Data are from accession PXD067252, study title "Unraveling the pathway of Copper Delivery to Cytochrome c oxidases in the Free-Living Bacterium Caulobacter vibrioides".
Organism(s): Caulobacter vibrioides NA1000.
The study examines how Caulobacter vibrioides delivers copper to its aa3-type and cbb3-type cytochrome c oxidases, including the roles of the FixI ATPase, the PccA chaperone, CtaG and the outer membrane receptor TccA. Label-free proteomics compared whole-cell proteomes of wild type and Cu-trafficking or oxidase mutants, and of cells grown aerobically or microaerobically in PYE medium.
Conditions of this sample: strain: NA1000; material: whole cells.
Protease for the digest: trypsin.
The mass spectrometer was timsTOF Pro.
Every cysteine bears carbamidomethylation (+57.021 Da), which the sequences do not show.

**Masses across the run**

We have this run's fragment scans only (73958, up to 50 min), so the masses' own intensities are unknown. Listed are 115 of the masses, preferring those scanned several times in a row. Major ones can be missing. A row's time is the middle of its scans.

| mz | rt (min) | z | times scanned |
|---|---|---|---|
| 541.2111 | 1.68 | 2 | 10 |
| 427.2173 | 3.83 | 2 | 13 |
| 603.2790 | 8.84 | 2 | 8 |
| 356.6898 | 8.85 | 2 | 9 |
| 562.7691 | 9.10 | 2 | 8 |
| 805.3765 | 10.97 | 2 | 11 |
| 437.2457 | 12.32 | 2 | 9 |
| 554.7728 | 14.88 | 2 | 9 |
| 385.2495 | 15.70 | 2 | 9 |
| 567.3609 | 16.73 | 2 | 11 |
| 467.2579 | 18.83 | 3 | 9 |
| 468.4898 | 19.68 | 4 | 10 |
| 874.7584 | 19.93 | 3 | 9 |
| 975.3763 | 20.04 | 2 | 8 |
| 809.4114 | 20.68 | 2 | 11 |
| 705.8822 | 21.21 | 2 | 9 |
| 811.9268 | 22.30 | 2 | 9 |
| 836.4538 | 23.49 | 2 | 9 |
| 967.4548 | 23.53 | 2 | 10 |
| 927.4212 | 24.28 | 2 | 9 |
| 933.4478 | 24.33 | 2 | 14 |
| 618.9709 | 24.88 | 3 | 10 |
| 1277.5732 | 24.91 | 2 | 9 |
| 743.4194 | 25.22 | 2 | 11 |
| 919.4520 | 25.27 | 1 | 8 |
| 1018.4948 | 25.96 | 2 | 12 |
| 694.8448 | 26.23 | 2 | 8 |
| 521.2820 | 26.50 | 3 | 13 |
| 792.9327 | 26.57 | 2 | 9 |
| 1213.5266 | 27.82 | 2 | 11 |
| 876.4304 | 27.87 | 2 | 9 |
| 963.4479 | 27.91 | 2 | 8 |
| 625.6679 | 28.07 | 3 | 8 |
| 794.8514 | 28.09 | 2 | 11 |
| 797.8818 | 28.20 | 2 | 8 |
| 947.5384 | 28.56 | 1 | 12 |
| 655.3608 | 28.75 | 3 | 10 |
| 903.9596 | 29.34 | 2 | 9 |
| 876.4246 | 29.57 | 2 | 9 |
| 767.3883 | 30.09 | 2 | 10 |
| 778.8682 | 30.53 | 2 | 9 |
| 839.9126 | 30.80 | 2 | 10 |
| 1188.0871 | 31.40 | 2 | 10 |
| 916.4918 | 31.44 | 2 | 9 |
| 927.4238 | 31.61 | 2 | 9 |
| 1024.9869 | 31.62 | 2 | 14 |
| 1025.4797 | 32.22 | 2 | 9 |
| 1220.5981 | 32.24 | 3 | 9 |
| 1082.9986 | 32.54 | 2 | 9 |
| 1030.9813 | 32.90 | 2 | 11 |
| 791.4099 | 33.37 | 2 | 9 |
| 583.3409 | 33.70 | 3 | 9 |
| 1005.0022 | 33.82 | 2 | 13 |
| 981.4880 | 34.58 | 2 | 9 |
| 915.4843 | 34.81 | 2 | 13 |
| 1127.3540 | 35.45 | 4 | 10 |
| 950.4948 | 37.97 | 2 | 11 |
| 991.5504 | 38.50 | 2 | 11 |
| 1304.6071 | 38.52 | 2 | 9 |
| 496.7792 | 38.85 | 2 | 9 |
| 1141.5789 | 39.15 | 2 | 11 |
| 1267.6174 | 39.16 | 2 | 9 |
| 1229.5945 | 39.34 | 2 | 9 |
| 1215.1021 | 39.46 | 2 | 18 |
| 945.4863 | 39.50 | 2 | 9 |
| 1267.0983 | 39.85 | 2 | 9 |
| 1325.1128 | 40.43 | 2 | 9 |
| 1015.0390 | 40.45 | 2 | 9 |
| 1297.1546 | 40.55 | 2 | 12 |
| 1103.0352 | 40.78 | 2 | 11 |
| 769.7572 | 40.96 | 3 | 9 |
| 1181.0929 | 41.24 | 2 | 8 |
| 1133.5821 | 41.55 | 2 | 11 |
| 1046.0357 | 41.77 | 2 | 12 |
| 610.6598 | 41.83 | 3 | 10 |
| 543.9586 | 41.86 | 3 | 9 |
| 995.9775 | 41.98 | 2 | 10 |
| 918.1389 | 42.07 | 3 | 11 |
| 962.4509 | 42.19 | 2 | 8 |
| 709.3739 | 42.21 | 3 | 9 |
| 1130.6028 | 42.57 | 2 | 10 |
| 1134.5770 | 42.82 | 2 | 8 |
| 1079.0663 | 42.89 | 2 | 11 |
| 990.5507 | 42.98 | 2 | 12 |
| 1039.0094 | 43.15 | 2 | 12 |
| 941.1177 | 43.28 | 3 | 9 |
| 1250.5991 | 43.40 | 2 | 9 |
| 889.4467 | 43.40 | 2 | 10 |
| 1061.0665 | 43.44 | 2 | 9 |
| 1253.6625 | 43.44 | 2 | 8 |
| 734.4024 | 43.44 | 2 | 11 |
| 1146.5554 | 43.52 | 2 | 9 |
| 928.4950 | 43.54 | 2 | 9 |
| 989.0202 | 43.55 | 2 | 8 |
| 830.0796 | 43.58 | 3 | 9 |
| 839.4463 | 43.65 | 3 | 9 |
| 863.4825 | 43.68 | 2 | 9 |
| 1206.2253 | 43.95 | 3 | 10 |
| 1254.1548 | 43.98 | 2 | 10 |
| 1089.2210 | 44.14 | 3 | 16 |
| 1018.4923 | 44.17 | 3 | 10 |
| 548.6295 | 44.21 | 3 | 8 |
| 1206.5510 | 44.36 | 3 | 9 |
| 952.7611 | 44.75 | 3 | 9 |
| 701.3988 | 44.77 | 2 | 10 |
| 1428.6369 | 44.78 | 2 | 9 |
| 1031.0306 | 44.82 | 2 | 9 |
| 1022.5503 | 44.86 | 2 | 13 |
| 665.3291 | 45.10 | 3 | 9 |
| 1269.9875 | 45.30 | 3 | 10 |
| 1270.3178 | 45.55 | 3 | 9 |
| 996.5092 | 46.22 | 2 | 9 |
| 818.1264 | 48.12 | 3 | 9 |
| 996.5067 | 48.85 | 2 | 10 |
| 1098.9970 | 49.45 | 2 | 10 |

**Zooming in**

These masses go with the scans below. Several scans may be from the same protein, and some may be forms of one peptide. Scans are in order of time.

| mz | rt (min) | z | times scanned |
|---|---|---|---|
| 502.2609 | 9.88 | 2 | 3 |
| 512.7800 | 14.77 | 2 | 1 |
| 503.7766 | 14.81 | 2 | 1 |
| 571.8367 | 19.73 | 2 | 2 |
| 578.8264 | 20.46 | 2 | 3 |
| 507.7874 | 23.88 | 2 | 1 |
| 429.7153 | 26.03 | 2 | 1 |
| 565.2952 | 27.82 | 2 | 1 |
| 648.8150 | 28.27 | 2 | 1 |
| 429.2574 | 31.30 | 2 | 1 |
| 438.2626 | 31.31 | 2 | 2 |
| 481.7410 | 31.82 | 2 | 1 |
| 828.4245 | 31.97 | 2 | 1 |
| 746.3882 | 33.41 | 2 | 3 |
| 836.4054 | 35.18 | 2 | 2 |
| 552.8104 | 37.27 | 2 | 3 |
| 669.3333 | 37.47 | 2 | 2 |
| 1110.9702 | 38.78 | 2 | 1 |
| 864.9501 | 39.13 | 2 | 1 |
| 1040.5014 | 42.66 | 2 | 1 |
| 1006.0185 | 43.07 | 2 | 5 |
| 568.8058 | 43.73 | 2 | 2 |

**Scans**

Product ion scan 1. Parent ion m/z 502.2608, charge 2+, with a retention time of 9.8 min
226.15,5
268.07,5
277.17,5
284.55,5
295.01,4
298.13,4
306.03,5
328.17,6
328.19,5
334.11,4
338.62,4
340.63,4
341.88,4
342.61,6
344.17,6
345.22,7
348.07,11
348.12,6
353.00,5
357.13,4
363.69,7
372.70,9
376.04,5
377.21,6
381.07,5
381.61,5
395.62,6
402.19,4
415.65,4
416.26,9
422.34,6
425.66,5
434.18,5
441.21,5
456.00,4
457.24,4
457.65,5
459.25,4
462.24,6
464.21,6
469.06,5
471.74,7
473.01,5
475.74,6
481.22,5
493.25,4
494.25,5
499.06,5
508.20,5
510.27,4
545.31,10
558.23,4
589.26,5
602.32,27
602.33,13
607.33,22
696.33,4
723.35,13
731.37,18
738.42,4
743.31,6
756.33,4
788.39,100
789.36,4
Annotation: [(345.22, "y3 +AVR"), (416.26, "y4 +A"), (545.31, "y5 +E"), (602.32, "y6 +G"), (731.37, "y7 +E"), (788.39, "y8 +G"), (402.19, "b4"), (328.19, "y3-NH3"), (441.21, "b5-H2O"), (493.25, "prec-H2O++")]
Peptide matches:
  SKGEGEAAVR (prob. 99%)
Protein: NADH-ubiquinone oxidoreductase subunit (CCNA_03718, A0A0H3CCA7)

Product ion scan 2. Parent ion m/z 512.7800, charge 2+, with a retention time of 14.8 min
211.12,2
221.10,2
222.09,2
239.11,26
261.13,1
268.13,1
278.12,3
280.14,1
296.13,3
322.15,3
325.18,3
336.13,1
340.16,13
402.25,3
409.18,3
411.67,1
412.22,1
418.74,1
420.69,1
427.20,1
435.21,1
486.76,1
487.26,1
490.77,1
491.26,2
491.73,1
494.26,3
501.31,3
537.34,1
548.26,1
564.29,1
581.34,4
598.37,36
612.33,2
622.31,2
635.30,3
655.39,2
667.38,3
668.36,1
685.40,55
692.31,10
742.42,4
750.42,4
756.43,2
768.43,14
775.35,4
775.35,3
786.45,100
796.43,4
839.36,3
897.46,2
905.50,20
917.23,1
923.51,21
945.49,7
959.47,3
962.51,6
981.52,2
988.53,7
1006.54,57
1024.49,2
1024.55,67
Annotation: [(402.25, "y3 +QVR"), (501.31, "y4 +V"), (598.37, "y5 +P"), (685.40, "y6 +S"), (786.45, "y7 +T"), (923.51, "y8 +H"), (239.11, "b2 +TH"), (340.16, "b3 +T"), (427.20, "b4 +S"), (581.34, "y5-NH3"), (768.43, "y7-H2O"), (905.50, "y8-H2O"), (221.10, "b2-H2O"), (322.15, "b3-H2O"), (409.18, "b4-H2O"), (211.12, "a2"), (1024.55, "prec"), (412.22, "internal-SPVQ")]
Peptide matches:
  THTSPVQVR (prob. 99%)
Protein: Phenylalanine--tRNA ligase alpha subunit (pheS, B8H307)

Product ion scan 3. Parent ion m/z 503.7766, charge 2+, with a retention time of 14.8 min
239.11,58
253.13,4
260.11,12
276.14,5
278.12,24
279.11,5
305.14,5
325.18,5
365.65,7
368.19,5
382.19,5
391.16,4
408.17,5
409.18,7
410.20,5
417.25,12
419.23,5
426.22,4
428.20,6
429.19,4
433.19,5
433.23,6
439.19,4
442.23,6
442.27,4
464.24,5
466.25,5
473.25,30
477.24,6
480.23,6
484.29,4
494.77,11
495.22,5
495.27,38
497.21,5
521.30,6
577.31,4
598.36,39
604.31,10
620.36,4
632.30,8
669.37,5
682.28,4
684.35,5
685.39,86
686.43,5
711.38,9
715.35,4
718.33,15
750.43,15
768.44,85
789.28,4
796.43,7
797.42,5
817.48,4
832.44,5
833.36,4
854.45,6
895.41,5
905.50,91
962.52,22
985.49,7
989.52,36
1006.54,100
Relative to scan 2, the neutral mass is about 18.01 Da lighter. Recurring here: that scan's b2, y5 and y6. Shifted by that mass: scan 2's b4 to 409.18, y7 to 768.44, y8 to 905.50.
Annotation: [(598.36, "y5"), (685.39, "y6 +S"), (768.44, "y7 +T[Dehydrated]"), (905.50, "y8 +H"), (239.11, "b2 +TH"), (409.18, "b4 +T[Dehydrated]S"), (832.44, "b8"), (484.29, "y4-NH3"), (750.43, "y7-H2O"), (715.35, "b7-H2O"), (494.77, "prec-H2O++"), (495.27, "prec-NH3++"), (1006.54, "prec")]
Peptide matches:
  THT[Dehydrated]SPVQVR (prob. 90%)
Protein: Phenylalanine--tRNA ligase alpha subunit (pheS, B8H307)

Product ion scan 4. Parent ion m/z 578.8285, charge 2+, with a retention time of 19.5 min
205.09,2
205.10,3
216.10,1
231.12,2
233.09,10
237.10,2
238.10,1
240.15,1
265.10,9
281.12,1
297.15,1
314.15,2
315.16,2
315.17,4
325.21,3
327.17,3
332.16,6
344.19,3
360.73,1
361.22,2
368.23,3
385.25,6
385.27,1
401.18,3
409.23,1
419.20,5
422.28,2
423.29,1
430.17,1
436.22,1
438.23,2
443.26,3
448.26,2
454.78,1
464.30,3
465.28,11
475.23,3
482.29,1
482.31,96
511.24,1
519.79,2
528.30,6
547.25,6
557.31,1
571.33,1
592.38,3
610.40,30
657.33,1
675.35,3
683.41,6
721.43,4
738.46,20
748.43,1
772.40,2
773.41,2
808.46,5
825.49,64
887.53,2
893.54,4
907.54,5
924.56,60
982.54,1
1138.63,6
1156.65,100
Annotation: [(385.25, "y3 +PIR"), (482.31, "y4 +P"), (610.40, "y5 +K"), (738.46, "y6 +Q"), (825.49, "y7 +S"), (924.56, "y8 +V"), (528.30, "y9++ +M"), (233.09, "b2 +TM"), (332.16, "b3 +V"), (419.20, "b4 +S"), (547.25, "b5 +Q"), (675.35, "b6 +K"), (772.40, "b7 +P"), (982.54, "b9 +PI"), (368.23, "y3-NH3"), (464.30, "y4-H2O"), (465.28, "y4-NH3"), (721.43, "y6-NH3"), (361.22, "y6-NH3++"), (808.46, "y7-NH3"), (907.54, "y8-NH3"), (519.79, "y9-NH3++"), (314.15, "b3-H2O"), (401.18, "b4-H2O"), (657.33, "b6-H2O"), (205.10, "a2"), (1156.65, "prec"), (216.10, "internal-SQ"), (231.12, "internal-MV"), (297.15, "internal-VSQ-H2O"), (315.16, "internal-VSQ"), (443.26, "internal-VSQK")]
Peptide matches:
  TMVSQKPPIR (prob. 99%)
Protein: Phenylalanine--tRNA ligase alpha subunit (pheS, B8H307)

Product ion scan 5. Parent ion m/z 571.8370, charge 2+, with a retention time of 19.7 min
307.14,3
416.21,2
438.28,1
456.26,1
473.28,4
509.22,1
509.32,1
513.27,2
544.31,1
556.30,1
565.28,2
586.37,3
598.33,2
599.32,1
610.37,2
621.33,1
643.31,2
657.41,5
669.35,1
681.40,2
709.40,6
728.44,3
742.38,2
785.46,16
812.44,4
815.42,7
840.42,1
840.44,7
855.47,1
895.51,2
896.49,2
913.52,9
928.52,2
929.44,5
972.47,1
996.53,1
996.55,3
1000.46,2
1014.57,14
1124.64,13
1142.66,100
Annotation: [(473.28, "y4"), (586.37, "y5 +I"), (657.41, "y6 +A"), (728.44, "y7 +A"), (785.46, "y8 +G"), (913.52, "y9 +Q"), (1014.57, "y10 +T"), (855.47, "b9"), (456.26, "y4-NH3"), (896.49, "y9-NH3"), (996.55, "y10-H2O"), (1142.66, "prec")]
Peptide matches:
  KTQGAAINALR (prob. 99%)
Protein: Phenylalanine--tRNA ligase alpha subunit (pheS, B8H307)

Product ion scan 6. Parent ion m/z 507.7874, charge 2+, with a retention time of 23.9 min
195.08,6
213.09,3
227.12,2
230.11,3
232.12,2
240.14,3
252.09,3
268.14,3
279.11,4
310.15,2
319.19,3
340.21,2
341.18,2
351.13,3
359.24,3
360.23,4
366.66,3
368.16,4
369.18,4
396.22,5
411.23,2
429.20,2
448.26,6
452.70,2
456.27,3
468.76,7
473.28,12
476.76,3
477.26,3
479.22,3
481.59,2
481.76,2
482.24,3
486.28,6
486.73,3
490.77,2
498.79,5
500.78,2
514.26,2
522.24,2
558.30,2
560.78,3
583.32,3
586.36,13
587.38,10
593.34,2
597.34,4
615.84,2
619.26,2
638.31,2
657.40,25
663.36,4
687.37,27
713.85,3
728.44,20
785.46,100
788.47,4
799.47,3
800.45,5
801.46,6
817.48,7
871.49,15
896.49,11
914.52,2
Compared with scan 5, the neutral mass is about 128.10 Da lighter. Recurring here: that scan's y4, y5, y6, y7 and y8.
Annotation: [(359.24, "y3 +ALR"), (473.28, "y4 +N"), (586.36, "y5 +I"), (657.40, "y6 +A"), (728.44, "y7 +A"), (785.46, "y8 +G"), (230.11, "b2 +TQ"), (429.20, "b5 +GAA"), (896.49, "y9-NH3"), (213.09, "b2-NH3"), (638.31, "b7-H2O"), (498.79, "prec-H2O++")]
Peptide matches:
  TQGAAINALR (prob. 99%)
Protein: Phenylalanine--tRNA ligase alpha subunit (pheS, B8H307)

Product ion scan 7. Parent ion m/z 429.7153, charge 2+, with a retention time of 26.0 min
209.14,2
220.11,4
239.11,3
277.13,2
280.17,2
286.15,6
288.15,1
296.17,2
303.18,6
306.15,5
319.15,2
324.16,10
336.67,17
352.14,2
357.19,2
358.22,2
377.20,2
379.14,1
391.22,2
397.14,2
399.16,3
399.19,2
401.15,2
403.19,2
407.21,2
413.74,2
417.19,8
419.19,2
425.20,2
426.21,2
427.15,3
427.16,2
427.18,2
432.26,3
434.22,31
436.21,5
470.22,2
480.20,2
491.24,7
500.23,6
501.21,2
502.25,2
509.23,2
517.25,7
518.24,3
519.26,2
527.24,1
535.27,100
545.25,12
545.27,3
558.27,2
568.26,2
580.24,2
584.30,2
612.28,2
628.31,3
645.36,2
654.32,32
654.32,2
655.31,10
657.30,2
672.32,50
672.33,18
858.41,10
Annotation: [(303.18, "y3 +GAR"), (434.22, "y4 +M"), (535.27, "y5 +T"), (672.33, "y6 +H"), (336.67, "y6++"), (324.16, "b3 +SVH"), (286.15, "y3-NH3"), (417.19, "y4-NH3"), (517.25, "y5-H2O"), (518.24, "y5-NH3"), (654.32, "y6-H2O"), (655.31, "y6-NH3"), (306.15, "b3-H2O"), (407.21, "b4-H2O"), (296.17, "a3"), (239.11, "internal-HT"), (427.18, "internal-HTMG")]
Peptide matches:
  SVHTMGAR (prob. 99%)
Protein: NADH-ubiquinone oxidoreductase subunit (CCNA_03718, A0A0H3CCA7)

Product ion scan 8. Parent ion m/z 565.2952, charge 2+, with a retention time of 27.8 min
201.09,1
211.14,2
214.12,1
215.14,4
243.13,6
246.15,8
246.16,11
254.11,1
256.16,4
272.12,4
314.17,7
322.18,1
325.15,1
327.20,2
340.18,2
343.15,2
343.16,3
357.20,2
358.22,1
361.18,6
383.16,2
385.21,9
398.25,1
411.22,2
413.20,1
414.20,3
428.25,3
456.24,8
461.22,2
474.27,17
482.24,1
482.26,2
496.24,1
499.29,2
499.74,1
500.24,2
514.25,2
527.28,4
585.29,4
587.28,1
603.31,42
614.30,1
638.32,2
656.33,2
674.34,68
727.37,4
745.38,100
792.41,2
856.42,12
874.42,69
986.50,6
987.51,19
Annotation: [(246.16, "y2 +AR"), (361.18, "y3 +D"), (474.27, "y4 +L"), (603.31, "y5 +E"), (674.34, "y6 +A"), (745.38, "y7 +A"), (874.42, "y8 +E"), (987.51, "y9 +L"), (256.16, "b3 +AAL"), (385.21, "b4 +E"), (456.24, "b5 +A"), (527.28, "b6 +A"), (656.33, "b7 +E"), (585.29, "y5-H2O"), (727.37, "y7-H2O"), (856.42, "y8-H2O"), (638.32, "b7-H2O"), (428.25, "a5"), (499.29, "a6"), (201.09, "internal-EA"), (215.14, "internal-LE-CO"), (243.13, "internal-LE"), (254.11, "internal-EAA-H2O"), (272.12, "internal-EAA"), (314.17, "internal-ALE")]
Peptide matches:
  AALEAAELDAR (prob. 99%)
Protein: Phenylalanine--tRNA ligase alpha subunit (pheS, B8H307)

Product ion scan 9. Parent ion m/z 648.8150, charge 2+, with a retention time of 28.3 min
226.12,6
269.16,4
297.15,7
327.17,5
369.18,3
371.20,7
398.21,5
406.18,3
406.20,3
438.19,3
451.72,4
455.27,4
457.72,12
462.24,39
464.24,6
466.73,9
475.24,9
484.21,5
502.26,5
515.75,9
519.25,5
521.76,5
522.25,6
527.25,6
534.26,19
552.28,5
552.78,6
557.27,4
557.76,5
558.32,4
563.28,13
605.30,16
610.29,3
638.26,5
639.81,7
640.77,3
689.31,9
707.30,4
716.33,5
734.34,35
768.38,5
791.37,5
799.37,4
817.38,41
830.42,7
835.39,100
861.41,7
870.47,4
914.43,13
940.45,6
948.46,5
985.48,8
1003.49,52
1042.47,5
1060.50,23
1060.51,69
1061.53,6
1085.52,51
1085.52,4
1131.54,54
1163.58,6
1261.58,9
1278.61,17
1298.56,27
Annotation: [(462.24, "y5"), (563.28, "y6 +T"), (371.20, "b4"), (534.26, "b5 +Y"), (605.30, "b6 +A"), (734.34, "b7 +E"), (835.39, "b8 +T"), (466.73, "b9++ +P"), (1003.49, "b10 +A"), (1060.51, "b11 +G"), (1131.54, "b12 +A"), (226.12, "b3-NH3"), (716.33, "b7-H2O"), (817.38, "b8-H2O"), (914.43, "b9-H2O"), (457.72, "b9-H2O++"), (985.48, "b10-H2O"), (521.76, "b11-H2O++"), (522.25, "b11-NH3++"), (557.27, "b12-H2O++"), (557.76, "b12-NH3++"), (639.81, "prec-H2O++"), (297.15, "internal-PAGA"), (327.17, "internal-TPAG")]
Peptide matches:
  KGGQYAETPAGAF (prob. 99%)
Protein: NADH-ubiquinone oxidoreductase subunit (CCNA_03718, A0A0H3CCA7)

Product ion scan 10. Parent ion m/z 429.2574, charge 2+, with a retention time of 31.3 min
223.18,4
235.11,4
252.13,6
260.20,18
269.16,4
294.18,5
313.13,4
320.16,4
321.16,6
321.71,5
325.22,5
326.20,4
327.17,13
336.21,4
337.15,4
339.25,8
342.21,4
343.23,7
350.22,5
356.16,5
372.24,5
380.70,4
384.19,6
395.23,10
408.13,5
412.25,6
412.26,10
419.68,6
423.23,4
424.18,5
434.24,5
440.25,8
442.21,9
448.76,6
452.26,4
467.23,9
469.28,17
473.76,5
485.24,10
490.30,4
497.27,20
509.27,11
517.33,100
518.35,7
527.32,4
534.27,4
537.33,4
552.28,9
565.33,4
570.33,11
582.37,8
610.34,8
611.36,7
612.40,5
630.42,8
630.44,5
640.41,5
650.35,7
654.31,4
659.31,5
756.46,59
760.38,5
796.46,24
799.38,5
Annotation: [(260.20, "y2 +LK"), (517.33, "y5 +SGL"), (630.42, "y6 +I"), (756.46, "y8 +GS[Dehydrated]"), (485.24, "b6"), (467.23, "b6-H2O"), (327.17, "internal-GS[Dehydrated]IS")]
Peptide matches:
  TGS[Dehydrated]ISGLLK (prob. 75%)
  T[Dehydrated]GSISGLLK (prob. 10%)
  anything else (prob. 15%)
The fragments leave the site open.
Protein: Phenylalanine--tRNA ligase alpha subunit (pheS, B8H307)

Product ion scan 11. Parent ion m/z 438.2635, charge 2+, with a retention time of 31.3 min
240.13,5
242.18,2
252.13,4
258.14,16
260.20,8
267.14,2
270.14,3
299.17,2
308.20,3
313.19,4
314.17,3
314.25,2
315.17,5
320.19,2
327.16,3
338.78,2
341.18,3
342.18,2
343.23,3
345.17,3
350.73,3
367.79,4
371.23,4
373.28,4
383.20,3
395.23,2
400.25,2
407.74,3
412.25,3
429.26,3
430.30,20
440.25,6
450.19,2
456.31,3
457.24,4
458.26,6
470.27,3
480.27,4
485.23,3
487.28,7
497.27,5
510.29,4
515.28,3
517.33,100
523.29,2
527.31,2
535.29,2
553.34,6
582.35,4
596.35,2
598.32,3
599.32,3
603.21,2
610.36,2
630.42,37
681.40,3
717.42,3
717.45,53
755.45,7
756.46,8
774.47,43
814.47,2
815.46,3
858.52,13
Annotation: [(260.20, "y2 +LK"), (373.28, "y3 +L"), (430.30, "y4 +G"), (517.33, "y5 +S"), (630.42, "y6 +I"), (717.45, "y7 +S"), (774.47, "y8 +G"), (242.18, "y2-H2O"), (756.46, "y8-H2O"), (341.18, "b4-H2O"), (485.23, "b6-H2O"), (598.32, "b7-H2O"), (429.26, "prec-H2O++"), (240.13, "internal-GSI-H2O"), (258.14, "internal-GSI"), (371.23, "internal-ISGL")]
Peptide matches:
  TGSISGLLK (prob. 99%)
Protein: Phenylalanine--tRNA ligase alpha subunit (pheS, B8H307)

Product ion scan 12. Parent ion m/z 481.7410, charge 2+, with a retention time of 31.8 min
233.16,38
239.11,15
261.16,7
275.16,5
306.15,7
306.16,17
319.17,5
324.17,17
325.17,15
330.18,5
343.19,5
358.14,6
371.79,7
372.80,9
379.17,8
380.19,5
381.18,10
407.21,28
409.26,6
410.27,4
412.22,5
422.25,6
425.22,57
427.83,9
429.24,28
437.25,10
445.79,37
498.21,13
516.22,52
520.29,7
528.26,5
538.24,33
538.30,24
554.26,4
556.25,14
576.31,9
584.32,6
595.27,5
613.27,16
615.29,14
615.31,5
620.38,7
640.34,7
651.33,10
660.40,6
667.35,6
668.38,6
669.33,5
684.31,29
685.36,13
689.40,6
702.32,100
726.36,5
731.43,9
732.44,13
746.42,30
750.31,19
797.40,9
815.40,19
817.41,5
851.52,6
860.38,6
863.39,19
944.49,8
Annotation: [(379.17, "y4"), (516.22, "y5 +H"), (615.29, "y6 +V"), (702.32, "y7 +S"), (815.40, "y8 +L"), (261.16, "b2 +FL"), (584.32, "b5 +SVH"), (685.36, "b6 +T"), (343.19, "b6++"), (498.21, "y5-H2O"), (684.31, "y7-H2O"), (797.40, "y8-H2O"), (330.18, "b3-H2O"), (429.24, "b4-H2O"), (667.35, "b6-H2O"), (233.16, "a2"), (306.16, "internal-SVH-H2O"), (324.17, "internal-SVH"), (425.22, "internal-SVHT"), (437.25, "internal-LSVH")]
Peptide matches:
  FLSVHTMGA (prob. 99%)
Protein: NADH-ubiquinone oxidoreductase subunit (CCNA_03718, A0A0H3CCA7)

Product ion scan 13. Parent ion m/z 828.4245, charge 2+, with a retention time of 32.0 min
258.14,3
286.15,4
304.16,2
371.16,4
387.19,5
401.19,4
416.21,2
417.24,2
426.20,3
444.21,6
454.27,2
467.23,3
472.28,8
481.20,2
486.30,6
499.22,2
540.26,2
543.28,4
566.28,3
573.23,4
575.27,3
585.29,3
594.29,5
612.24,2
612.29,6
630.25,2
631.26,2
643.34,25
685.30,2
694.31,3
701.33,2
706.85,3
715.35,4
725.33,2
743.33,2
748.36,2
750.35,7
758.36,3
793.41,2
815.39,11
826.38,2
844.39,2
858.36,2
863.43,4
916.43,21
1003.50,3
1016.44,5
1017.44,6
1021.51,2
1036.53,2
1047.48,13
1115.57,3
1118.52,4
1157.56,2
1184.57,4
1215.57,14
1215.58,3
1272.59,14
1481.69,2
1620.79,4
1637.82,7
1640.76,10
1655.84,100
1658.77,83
Annotation: nothing assigned
Peptide matches: no confident match

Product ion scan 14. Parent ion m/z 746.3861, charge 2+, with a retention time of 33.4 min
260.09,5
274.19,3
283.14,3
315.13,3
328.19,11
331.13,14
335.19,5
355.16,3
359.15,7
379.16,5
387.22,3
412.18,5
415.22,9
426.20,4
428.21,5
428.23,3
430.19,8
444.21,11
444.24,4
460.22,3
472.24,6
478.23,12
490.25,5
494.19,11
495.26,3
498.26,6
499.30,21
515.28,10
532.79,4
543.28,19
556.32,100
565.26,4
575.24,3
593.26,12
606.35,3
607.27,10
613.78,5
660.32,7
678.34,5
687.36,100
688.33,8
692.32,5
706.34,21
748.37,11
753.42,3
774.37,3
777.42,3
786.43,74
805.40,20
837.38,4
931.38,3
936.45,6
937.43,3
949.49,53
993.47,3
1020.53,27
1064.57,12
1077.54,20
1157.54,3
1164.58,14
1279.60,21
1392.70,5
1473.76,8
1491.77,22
Annotation: [(274.19, "y2 +VR"), (499.30, "y4 +PQ"), (556.32, "y5 +G"), (687.36, "y6 +M"), (786.43, "y7 +V"), (949.49, "y8 +Y"), (1020.53, "y9 +A"), (1077.54, "y10 +G"), (1164.58, "y11 +S"), (1279.60, "y12 +D"), (1392.70, "y13 +L"), (328.19, "b3 +VLD"), (415.22, "b4 +S"), (472.24, "b5 +G"), (543.28, "b6 +A"), (706.34, "b7 +Y"), (805.40, "b8 +V"), (936.45, "b9 +M"), (993.47, "b10 +G"), (688.33, "b7-H2O"), (444.24, "a5"), (515.28, "a6"), (678.34, "a7"), (260.09, "internal-DSG"), (283.14, "internal-GPQ"), (331.13, "internal-DSGA")]
Peptide matches:
  VLDSGAYVMGPQVR (prob. 99%)
Protein: 3-amino-5-hydroxybenzoic acid synthase family (CCNA_03726, A0A0H3CCY7)

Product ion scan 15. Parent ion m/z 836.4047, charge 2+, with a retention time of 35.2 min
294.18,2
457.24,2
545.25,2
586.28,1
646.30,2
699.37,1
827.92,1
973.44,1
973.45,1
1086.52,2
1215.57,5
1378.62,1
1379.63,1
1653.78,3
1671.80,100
Annotation: [(294.18, "y2 +FK"), (457.24, "y3 +Y"), (586.28, "y4 +E"), (699.37, "y5 +L"), (545.25, "b4"), (646.30, "b5 +T"), (973.44, "b8 +PTE"), (1086.52, "b9 +L"), (1215.57, "b10 +E"), (1378.62, "b11 +Y"), (1671.80, "prec"), (1379.63, "b11 isotope")]
Peptide matches:
  CRIDTPTELEYFK (prob. 99%)
Protein: Aconitate hydratase (acnA, A0A0H3CE29)

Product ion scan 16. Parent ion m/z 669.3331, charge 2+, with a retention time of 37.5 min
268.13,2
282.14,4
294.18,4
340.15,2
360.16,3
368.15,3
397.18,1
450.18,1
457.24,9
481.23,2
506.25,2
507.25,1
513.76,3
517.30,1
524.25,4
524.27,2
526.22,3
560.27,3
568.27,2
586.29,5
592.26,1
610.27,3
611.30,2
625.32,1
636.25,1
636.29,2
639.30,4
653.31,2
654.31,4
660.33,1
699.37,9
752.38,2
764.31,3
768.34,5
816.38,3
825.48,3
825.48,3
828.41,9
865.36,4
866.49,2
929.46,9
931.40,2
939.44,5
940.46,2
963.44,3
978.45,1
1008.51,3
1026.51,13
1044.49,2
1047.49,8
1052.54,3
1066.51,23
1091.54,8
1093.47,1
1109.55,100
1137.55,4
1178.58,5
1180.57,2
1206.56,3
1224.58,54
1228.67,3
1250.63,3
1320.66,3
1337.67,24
Relative to scan 15, the neutral mass is about 334.14 Da lighter. Recurring here: scan 15's y2, y3, y4 and y5. Shifted by that mass: that scan's b8 to 639.30 (b6 here), b9 to 752.38 (b7 here), b11 to 1044.49 (b9 here).
Annotation: [(294.18, "y2 +FK"), (457.24, "y3 +Y"), (586.29, "y4 +E"), (699.37, "y5 +L"), (828.41, "y6 +E"), (929.46, "y7 +T"), (1026.51, "y8 +P"), (513.76, "y8++"), (1109.55, "y9 +T[Dehydrated]"), (1224.58, "y10 +D"), (639.30, "b6"), (752.38, "b7 +L"), (1044.49, "b9 +EY"), (568.27, "y4-H2O"), (1008.51, "y8-H2O"), (1091.54, "y9-H2O"), (1206.56, "y10-H2O"), (611.30, "a6"), (660.33, "prec-H2O++"), (1337.67, "prec")]
Peptide matches:
  IDT[Dehydrated]PTELEYFK (prob. 90%)
Protein: Aconitate hydratase (acnA, A0A0H3CE29)

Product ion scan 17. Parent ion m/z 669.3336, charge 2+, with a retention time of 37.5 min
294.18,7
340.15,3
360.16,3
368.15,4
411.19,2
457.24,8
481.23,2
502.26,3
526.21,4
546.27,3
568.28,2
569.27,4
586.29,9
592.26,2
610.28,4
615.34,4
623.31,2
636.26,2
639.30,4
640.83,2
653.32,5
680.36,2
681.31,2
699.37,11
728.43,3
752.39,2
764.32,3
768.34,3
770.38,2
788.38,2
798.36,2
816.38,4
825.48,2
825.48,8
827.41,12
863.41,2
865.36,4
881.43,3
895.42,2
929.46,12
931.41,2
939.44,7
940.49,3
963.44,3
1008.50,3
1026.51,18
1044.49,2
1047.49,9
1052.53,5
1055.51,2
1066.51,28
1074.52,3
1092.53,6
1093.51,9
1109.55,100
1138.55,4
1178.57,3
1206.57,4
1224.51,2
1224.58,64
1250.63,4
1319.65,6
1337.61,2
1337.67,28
Annotation: nothing assigned
Peptide matches: unassigned

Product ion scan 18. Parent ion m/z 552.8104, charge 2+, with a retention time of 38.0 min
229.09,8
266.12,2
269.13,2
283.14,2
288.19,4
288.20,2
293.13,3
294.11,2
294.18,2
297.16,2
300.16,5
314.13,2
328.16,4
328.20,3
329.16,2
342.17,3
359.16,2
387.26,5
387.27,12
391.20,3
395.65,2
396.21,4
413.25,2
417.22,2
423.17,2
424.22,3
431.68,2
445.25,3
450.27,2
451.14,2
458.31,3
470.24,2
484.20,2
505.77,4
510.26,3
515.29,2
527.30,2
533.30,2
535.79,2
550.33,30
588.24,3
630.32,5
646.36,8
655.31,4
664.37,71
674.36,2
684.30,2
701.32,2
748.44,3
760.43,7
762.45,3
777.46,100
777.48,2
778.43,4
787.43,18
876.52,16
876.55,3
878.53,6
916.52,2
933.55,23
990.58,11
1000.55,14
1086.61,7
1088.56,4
Annotation: [(288.20, "y2 +LR"), (387.27, "y3 +V"), (550.33, "y4 +Y"), (664.37, "y5 +N"), (777.46, "y6 +L"), (876.52, "y7 +V"), (933.55, "y8 +G"), (990.58, "y9 +G"), (229.09, "b3 +NGG"), (328.16, "b4 +V"), (760.43, "y6-NH3"), (916.52, "y8-NH3"), (424.22, "b5-NH3"), (701.32, "b7-NH3"), (300.16, "a4"), (391.20, "internal-LNY")]
Peptide matches:
  NGGVLNYVLR (prob. 99%)
Protein: Aconitate hydratase (acnA, A0A0H3CE29)

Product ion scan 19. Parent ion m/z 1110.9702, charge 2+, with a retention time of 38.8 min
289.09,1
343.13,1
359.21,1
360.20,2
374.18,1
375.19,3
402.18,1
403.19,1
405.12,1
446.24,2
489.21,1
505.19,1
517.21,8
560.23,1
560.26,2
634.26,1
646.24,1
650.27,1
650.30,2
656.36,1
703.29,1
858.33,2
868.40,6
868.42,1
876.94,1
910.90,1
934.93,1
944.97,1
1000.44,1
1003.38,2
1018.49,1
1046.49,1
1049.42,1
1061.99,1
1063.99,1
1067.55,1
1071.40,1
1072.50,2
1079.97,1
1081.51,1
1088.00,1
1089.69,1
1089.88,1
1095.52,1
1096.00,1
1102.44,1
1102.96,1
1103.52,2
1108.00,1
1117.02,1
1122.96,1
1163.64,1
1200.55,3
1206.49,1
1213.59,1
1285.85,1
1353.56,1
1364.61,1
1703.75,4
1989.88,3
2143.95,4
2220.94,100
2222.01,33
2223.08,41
Annotation: [(446.24, "y4"), (650.30, "y6 +GM[Oxidation]"), (868.40, "y8 +AF"), (1072.50, "y10 +GF"), (1200.55, "y11 +Q"), (1989.88, "y18"), (289.09, "b3 +ACG"), (402.18, "b4 +I"), (517.21, "b5 +D"), (858.33, "b8 +PDE"), (1206.49, "b11 +YQG"), (1353.56, "b12 +F"), (1003.38, "b9-H2O"), (1102.44, "prec-NH3++"), (2220.94, "prec")]
Peptide matches:
  ACGIDPDEYQGFAFGM[Oxidation]GVDR (prob. 90%)
Protein: Phenylalanine--tRNA ligase alpha subunit (pheS, B8H307)

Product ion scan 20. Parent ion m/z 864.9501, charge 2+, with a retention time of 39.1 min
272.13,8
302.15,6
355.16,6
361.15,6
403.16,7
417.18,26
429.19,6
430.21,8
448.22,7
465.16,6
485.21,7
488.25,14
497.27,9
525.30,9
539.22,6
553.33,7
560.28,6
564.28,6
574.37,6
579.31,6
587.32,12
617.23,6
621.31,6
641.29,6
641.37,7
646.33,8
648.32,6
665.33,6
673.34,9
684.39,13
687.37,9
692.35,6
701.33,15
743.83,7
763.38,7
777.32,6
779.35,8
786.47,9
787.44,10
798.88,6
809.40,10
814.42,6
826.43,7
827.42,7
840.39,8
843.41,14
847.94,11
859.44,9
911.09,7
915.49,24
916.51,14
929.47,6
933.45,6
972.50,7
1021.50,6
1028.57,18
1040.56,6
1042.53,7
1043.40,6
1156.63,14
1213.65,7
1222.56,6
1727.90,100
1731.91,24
Annotation: [(687.37, "y6"), (915.49, "y8 +EV"), (1028.57, "y9 +I"), (1156.63, "y10 +Q"), (1213.65, "y11 +G"), (302.15, "b3 +MLG"), (417.18, "b4 +D"), (701.33, "b7 +VGQ"), (814.42, "b8 +I"), (1042.53, "b10 +EV"), (272.13, "internal-GDV")]
Peptide matches:
  MLGDVGQIEVVQ[Deamidated]ANVR (prob. 40%)
  MLGDVGQIEVVQAN[Deamidated]VR (prob. 35%)
  anything else (prob. 25%)
The fragments leave the site open.
Protein: NADH-ubiquinone oxidoreductase subunit (CCNA_03718, A0A0H3CCA7), if the peptide is right

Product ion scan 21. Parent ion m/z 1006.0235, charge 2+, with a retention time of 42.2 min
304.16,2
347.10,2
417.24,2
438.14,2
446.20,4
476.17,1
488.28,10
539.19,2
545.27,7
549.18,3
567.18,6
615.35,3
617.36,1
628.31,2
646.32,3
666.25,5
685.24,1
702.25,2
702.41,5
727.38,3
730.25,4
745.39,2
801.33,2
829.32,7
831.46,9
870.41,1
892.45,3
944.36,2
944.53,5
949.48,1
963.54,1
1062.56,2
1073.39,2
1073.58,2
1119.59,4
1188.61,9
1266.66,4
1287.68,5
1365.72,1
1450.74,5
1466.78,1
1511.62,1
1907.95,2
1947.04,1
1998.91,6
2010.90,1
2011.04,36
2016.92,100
Annotation: [(615.35, "y6"), (1062.56, "y11"), (1119.59, "y12 +G"), (1266.66, "y13 +F"), (1365.72, "y14 +V"), (1466.78, "y15 +T"), (446.20, "b4"), (545.27, "b5 +V"), (646.32, "b6 +T"), (745.39, "b7 +V"), (892.45, "b8 +F"), (949.48, "b9 +G"), (831.46, "y17-NH3++"), (628.31, "b6-H2O"), (727.38, "b7-H2O"), (2011.04, "prec")]
Peptide matches:
  M[Oxidation]QGLVTVFGGSGFVGGQVVR (prob. 90%)
Protein: NADH-ubiquinone oxidoreductase subunit (CCNA_03718, A0A0H3CCA7)

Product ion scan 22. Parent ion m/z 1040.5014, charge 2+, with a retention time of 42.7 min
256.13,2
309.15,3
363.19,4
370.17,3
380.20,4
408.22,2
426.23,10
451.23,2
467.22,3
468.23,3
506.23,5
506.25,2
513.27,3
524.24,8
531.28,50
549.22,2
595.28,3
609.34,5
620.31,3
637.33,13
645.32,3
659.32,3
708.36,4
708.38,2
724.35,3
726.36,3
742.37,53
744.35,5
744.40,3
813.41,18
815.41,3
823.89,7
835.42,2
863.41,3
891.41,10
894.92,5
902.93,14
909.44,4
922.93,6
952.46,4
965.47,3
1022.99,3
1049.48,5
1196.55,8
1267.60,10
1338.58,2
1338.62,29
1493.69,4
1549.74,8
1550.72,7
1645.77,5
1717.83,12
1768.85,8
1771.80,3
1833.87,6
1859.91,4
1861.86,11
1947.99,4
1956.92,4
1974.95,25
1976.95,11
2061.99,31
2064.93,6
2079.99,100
Annotation: [(363.19, "y4"), (531.28, "y6 +PA"), (645.32, "y7 +N"), (742.37, "y8 +P"), (813.41, "y9 +A"), (744.35, "b6"), (891.41, "b7 +F"), (1049.48, "b9 +SA"), (1196.55, "b10 +F"), (1267.60, "b11 +A"), (1338.62, "b12 +A"), (1549.74, "b14 +PN"), (823.89, "b15++ +P"), (1717.83, "b16 +A"), (902.93, "b17++ +S"), (1861.86, "b18 +G"), (1974.95, "b19 +L"), (513.27, "y6-H2O"), (724.35, "y8-H2O"), (506.25, "b4-H2O"), (922.93, "b18-NH3++"), (1956.92, "b19-H2O"), (1833.87, "a18"), (2079.99, "prec"), (256.13, "internal-PAS"), (370.17, "internal-NPAS"), (380.20, "internal-APNP"), (426.23, "internal-PASGL"), (524.24, "internal-PNPASG")]
Peptide matches:
  WLSHYGFSAFAAPNPASGLS (prob. 99%)
Protein: Phenylalanine--tRNA ligase alpha subunit (pheS, B8H307)

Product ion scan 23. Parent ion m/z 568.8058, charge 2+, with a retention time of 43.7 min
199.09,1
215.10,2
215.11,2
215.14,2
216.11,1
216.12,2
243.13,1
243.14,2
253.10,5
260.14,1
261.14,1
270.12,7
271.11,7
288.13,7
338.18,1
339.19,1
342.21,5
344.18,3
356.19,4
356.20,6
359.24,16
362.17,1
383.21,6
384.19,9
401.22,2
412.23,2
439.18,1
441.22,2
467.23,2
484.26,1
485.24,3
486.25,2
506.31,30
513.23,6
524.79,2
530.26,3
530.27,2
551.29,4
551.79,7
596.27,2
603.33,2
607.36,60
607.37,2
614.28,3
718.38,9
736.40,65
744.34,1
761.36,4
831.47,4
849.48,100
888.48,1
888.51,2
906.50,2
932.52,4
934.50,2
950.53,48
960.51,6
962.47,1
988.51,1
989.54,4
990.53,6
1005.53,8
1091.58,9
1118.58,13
Annotation: [(359.24, "y3 +LAR"), (506.31, "y4 +F"), (607.36, "y5 +T"), (736.40, "y6 +E"), (849.48, "y7 +L"), (950.53, "y8 +T"), (288.13, "b2 +WT"), (401.22, "b3 +L"), (530.26, "b4 +E"), (342.21, "y3-NH3"), (718.38, "y6-H2O"), (831.47, "y7-H2O"), (932.52, "y8-H2O"), (270.12, "b2-H2O"), (383.21, "b3-H2O"), (260.14, "a2"), (215.14, "internal-TL"), (344.18, "internal-TLE")]
Peptide matches:
  WTLETFLAR (prob. 99%)
Protein: Phenylalanine--tRNA ligase alpha subunit (pheS, B8H307)

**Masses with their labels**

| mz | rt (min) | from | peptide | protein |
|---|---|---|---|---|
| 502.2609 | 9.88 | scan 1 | SKGEGEAAVR | NADH-ubiquinone oxidoreductase subunit (A0A0H3CCA7) |
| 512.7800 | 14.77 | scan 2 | THTSPVQVR | pheS |
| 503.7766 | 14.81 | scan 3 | THT[Dehydrated]SPVQVR | pheS |
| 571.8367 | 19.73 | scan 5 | KTQGAAINALR | pheS |
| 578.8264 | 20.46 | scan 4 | TMVSQKPPIR | pheS |
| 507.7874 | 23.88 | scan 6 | TQGAAINALR | pheS |
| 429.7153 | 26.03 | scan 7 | SVHTMGAR | NADH-ubiquinone oxidoreductase subunit (A0A0H3CCA7) |
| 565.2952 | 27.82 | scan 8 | AALEAAELDAR | pheS |
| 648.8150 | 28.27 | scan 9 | KGGQYAETPAGAF | NADH-ubiquinone oxidoreductase subunit (A0A0H3CCA7) |
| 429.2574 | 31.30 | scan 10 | TGS[Dehydrated]ISGLLK (site uncertain) | pheS |
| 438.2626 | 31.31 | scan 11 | TGSISGLLK | pheS |
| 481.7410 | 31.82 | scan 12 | FLSVHTMGA | NADH-ubiquinone oxidoreductase subunit (A0A0H3CCA7) |
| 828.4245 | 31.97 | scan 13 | no label | - |
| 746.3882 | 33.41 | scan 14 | VLDSGAYVMGPQVR | 3-amino-5-hydroxybenzoic acid synthase family (A0A0H3CCY7) |
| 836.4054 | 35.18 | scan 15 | CRIDTPTELEYFK | acnA |
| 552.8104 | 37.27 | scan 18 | NGGVLNYVLR | acnA |
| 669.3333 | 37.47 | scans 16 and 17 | IDT[Dehydrated]PTELEYFK | acnA |
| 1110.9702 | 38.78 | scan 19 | ACGIDPDEYQGFAFGM[Oxidation]GVDR | pheS |
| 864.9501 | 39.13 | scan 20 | MLGDVGQIEVVQ[Deamidated]ANVR (only a guess) | NADH-ubiquinone oxidoreductase subunit (A0A0H3CCA7), if the peptide is right |
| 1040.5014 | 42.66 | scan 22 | WLSHYGFSAFAAPNPASGLS | pheS |
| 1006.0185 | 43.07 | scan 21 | M[Oxidation]QGLVTVFGGSGFVGGQVVR | NADH-ubiquinone oxidoreductase subunit (A0A0H3CCA7) |
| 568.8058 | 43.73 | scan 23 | WTLETFLAR | pheS |

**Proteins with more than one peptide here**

- Scans 1, 7, 9, 12 and 21: 5 peptides of NADH-ubiquinone oxidoreductase subunit (CCNA_03718, A0A0H3CCA7). These scans cover residues 1-20, 89-98, 131-140 and 307-319 of its 319 residues. Scan 20 may belong here too.
- Scans 2, 3, 4, 5, 6, 8, 10, 11, 19, 22 and 23: 9 peptides of Phenylalanine--tRNA ligase alpha subunit (pheS, B8H307). These scans cover residues 35-43, 54-64, 76-86, 173-191, 230-238, 298-317 and 338-357 of its 357 residues.
- Scans 15, 16 and 18: 3 peptides of Aconitate hydratase (acnA, A0A0H3CE29). These scans cover residues 867-889 of its 895 residues.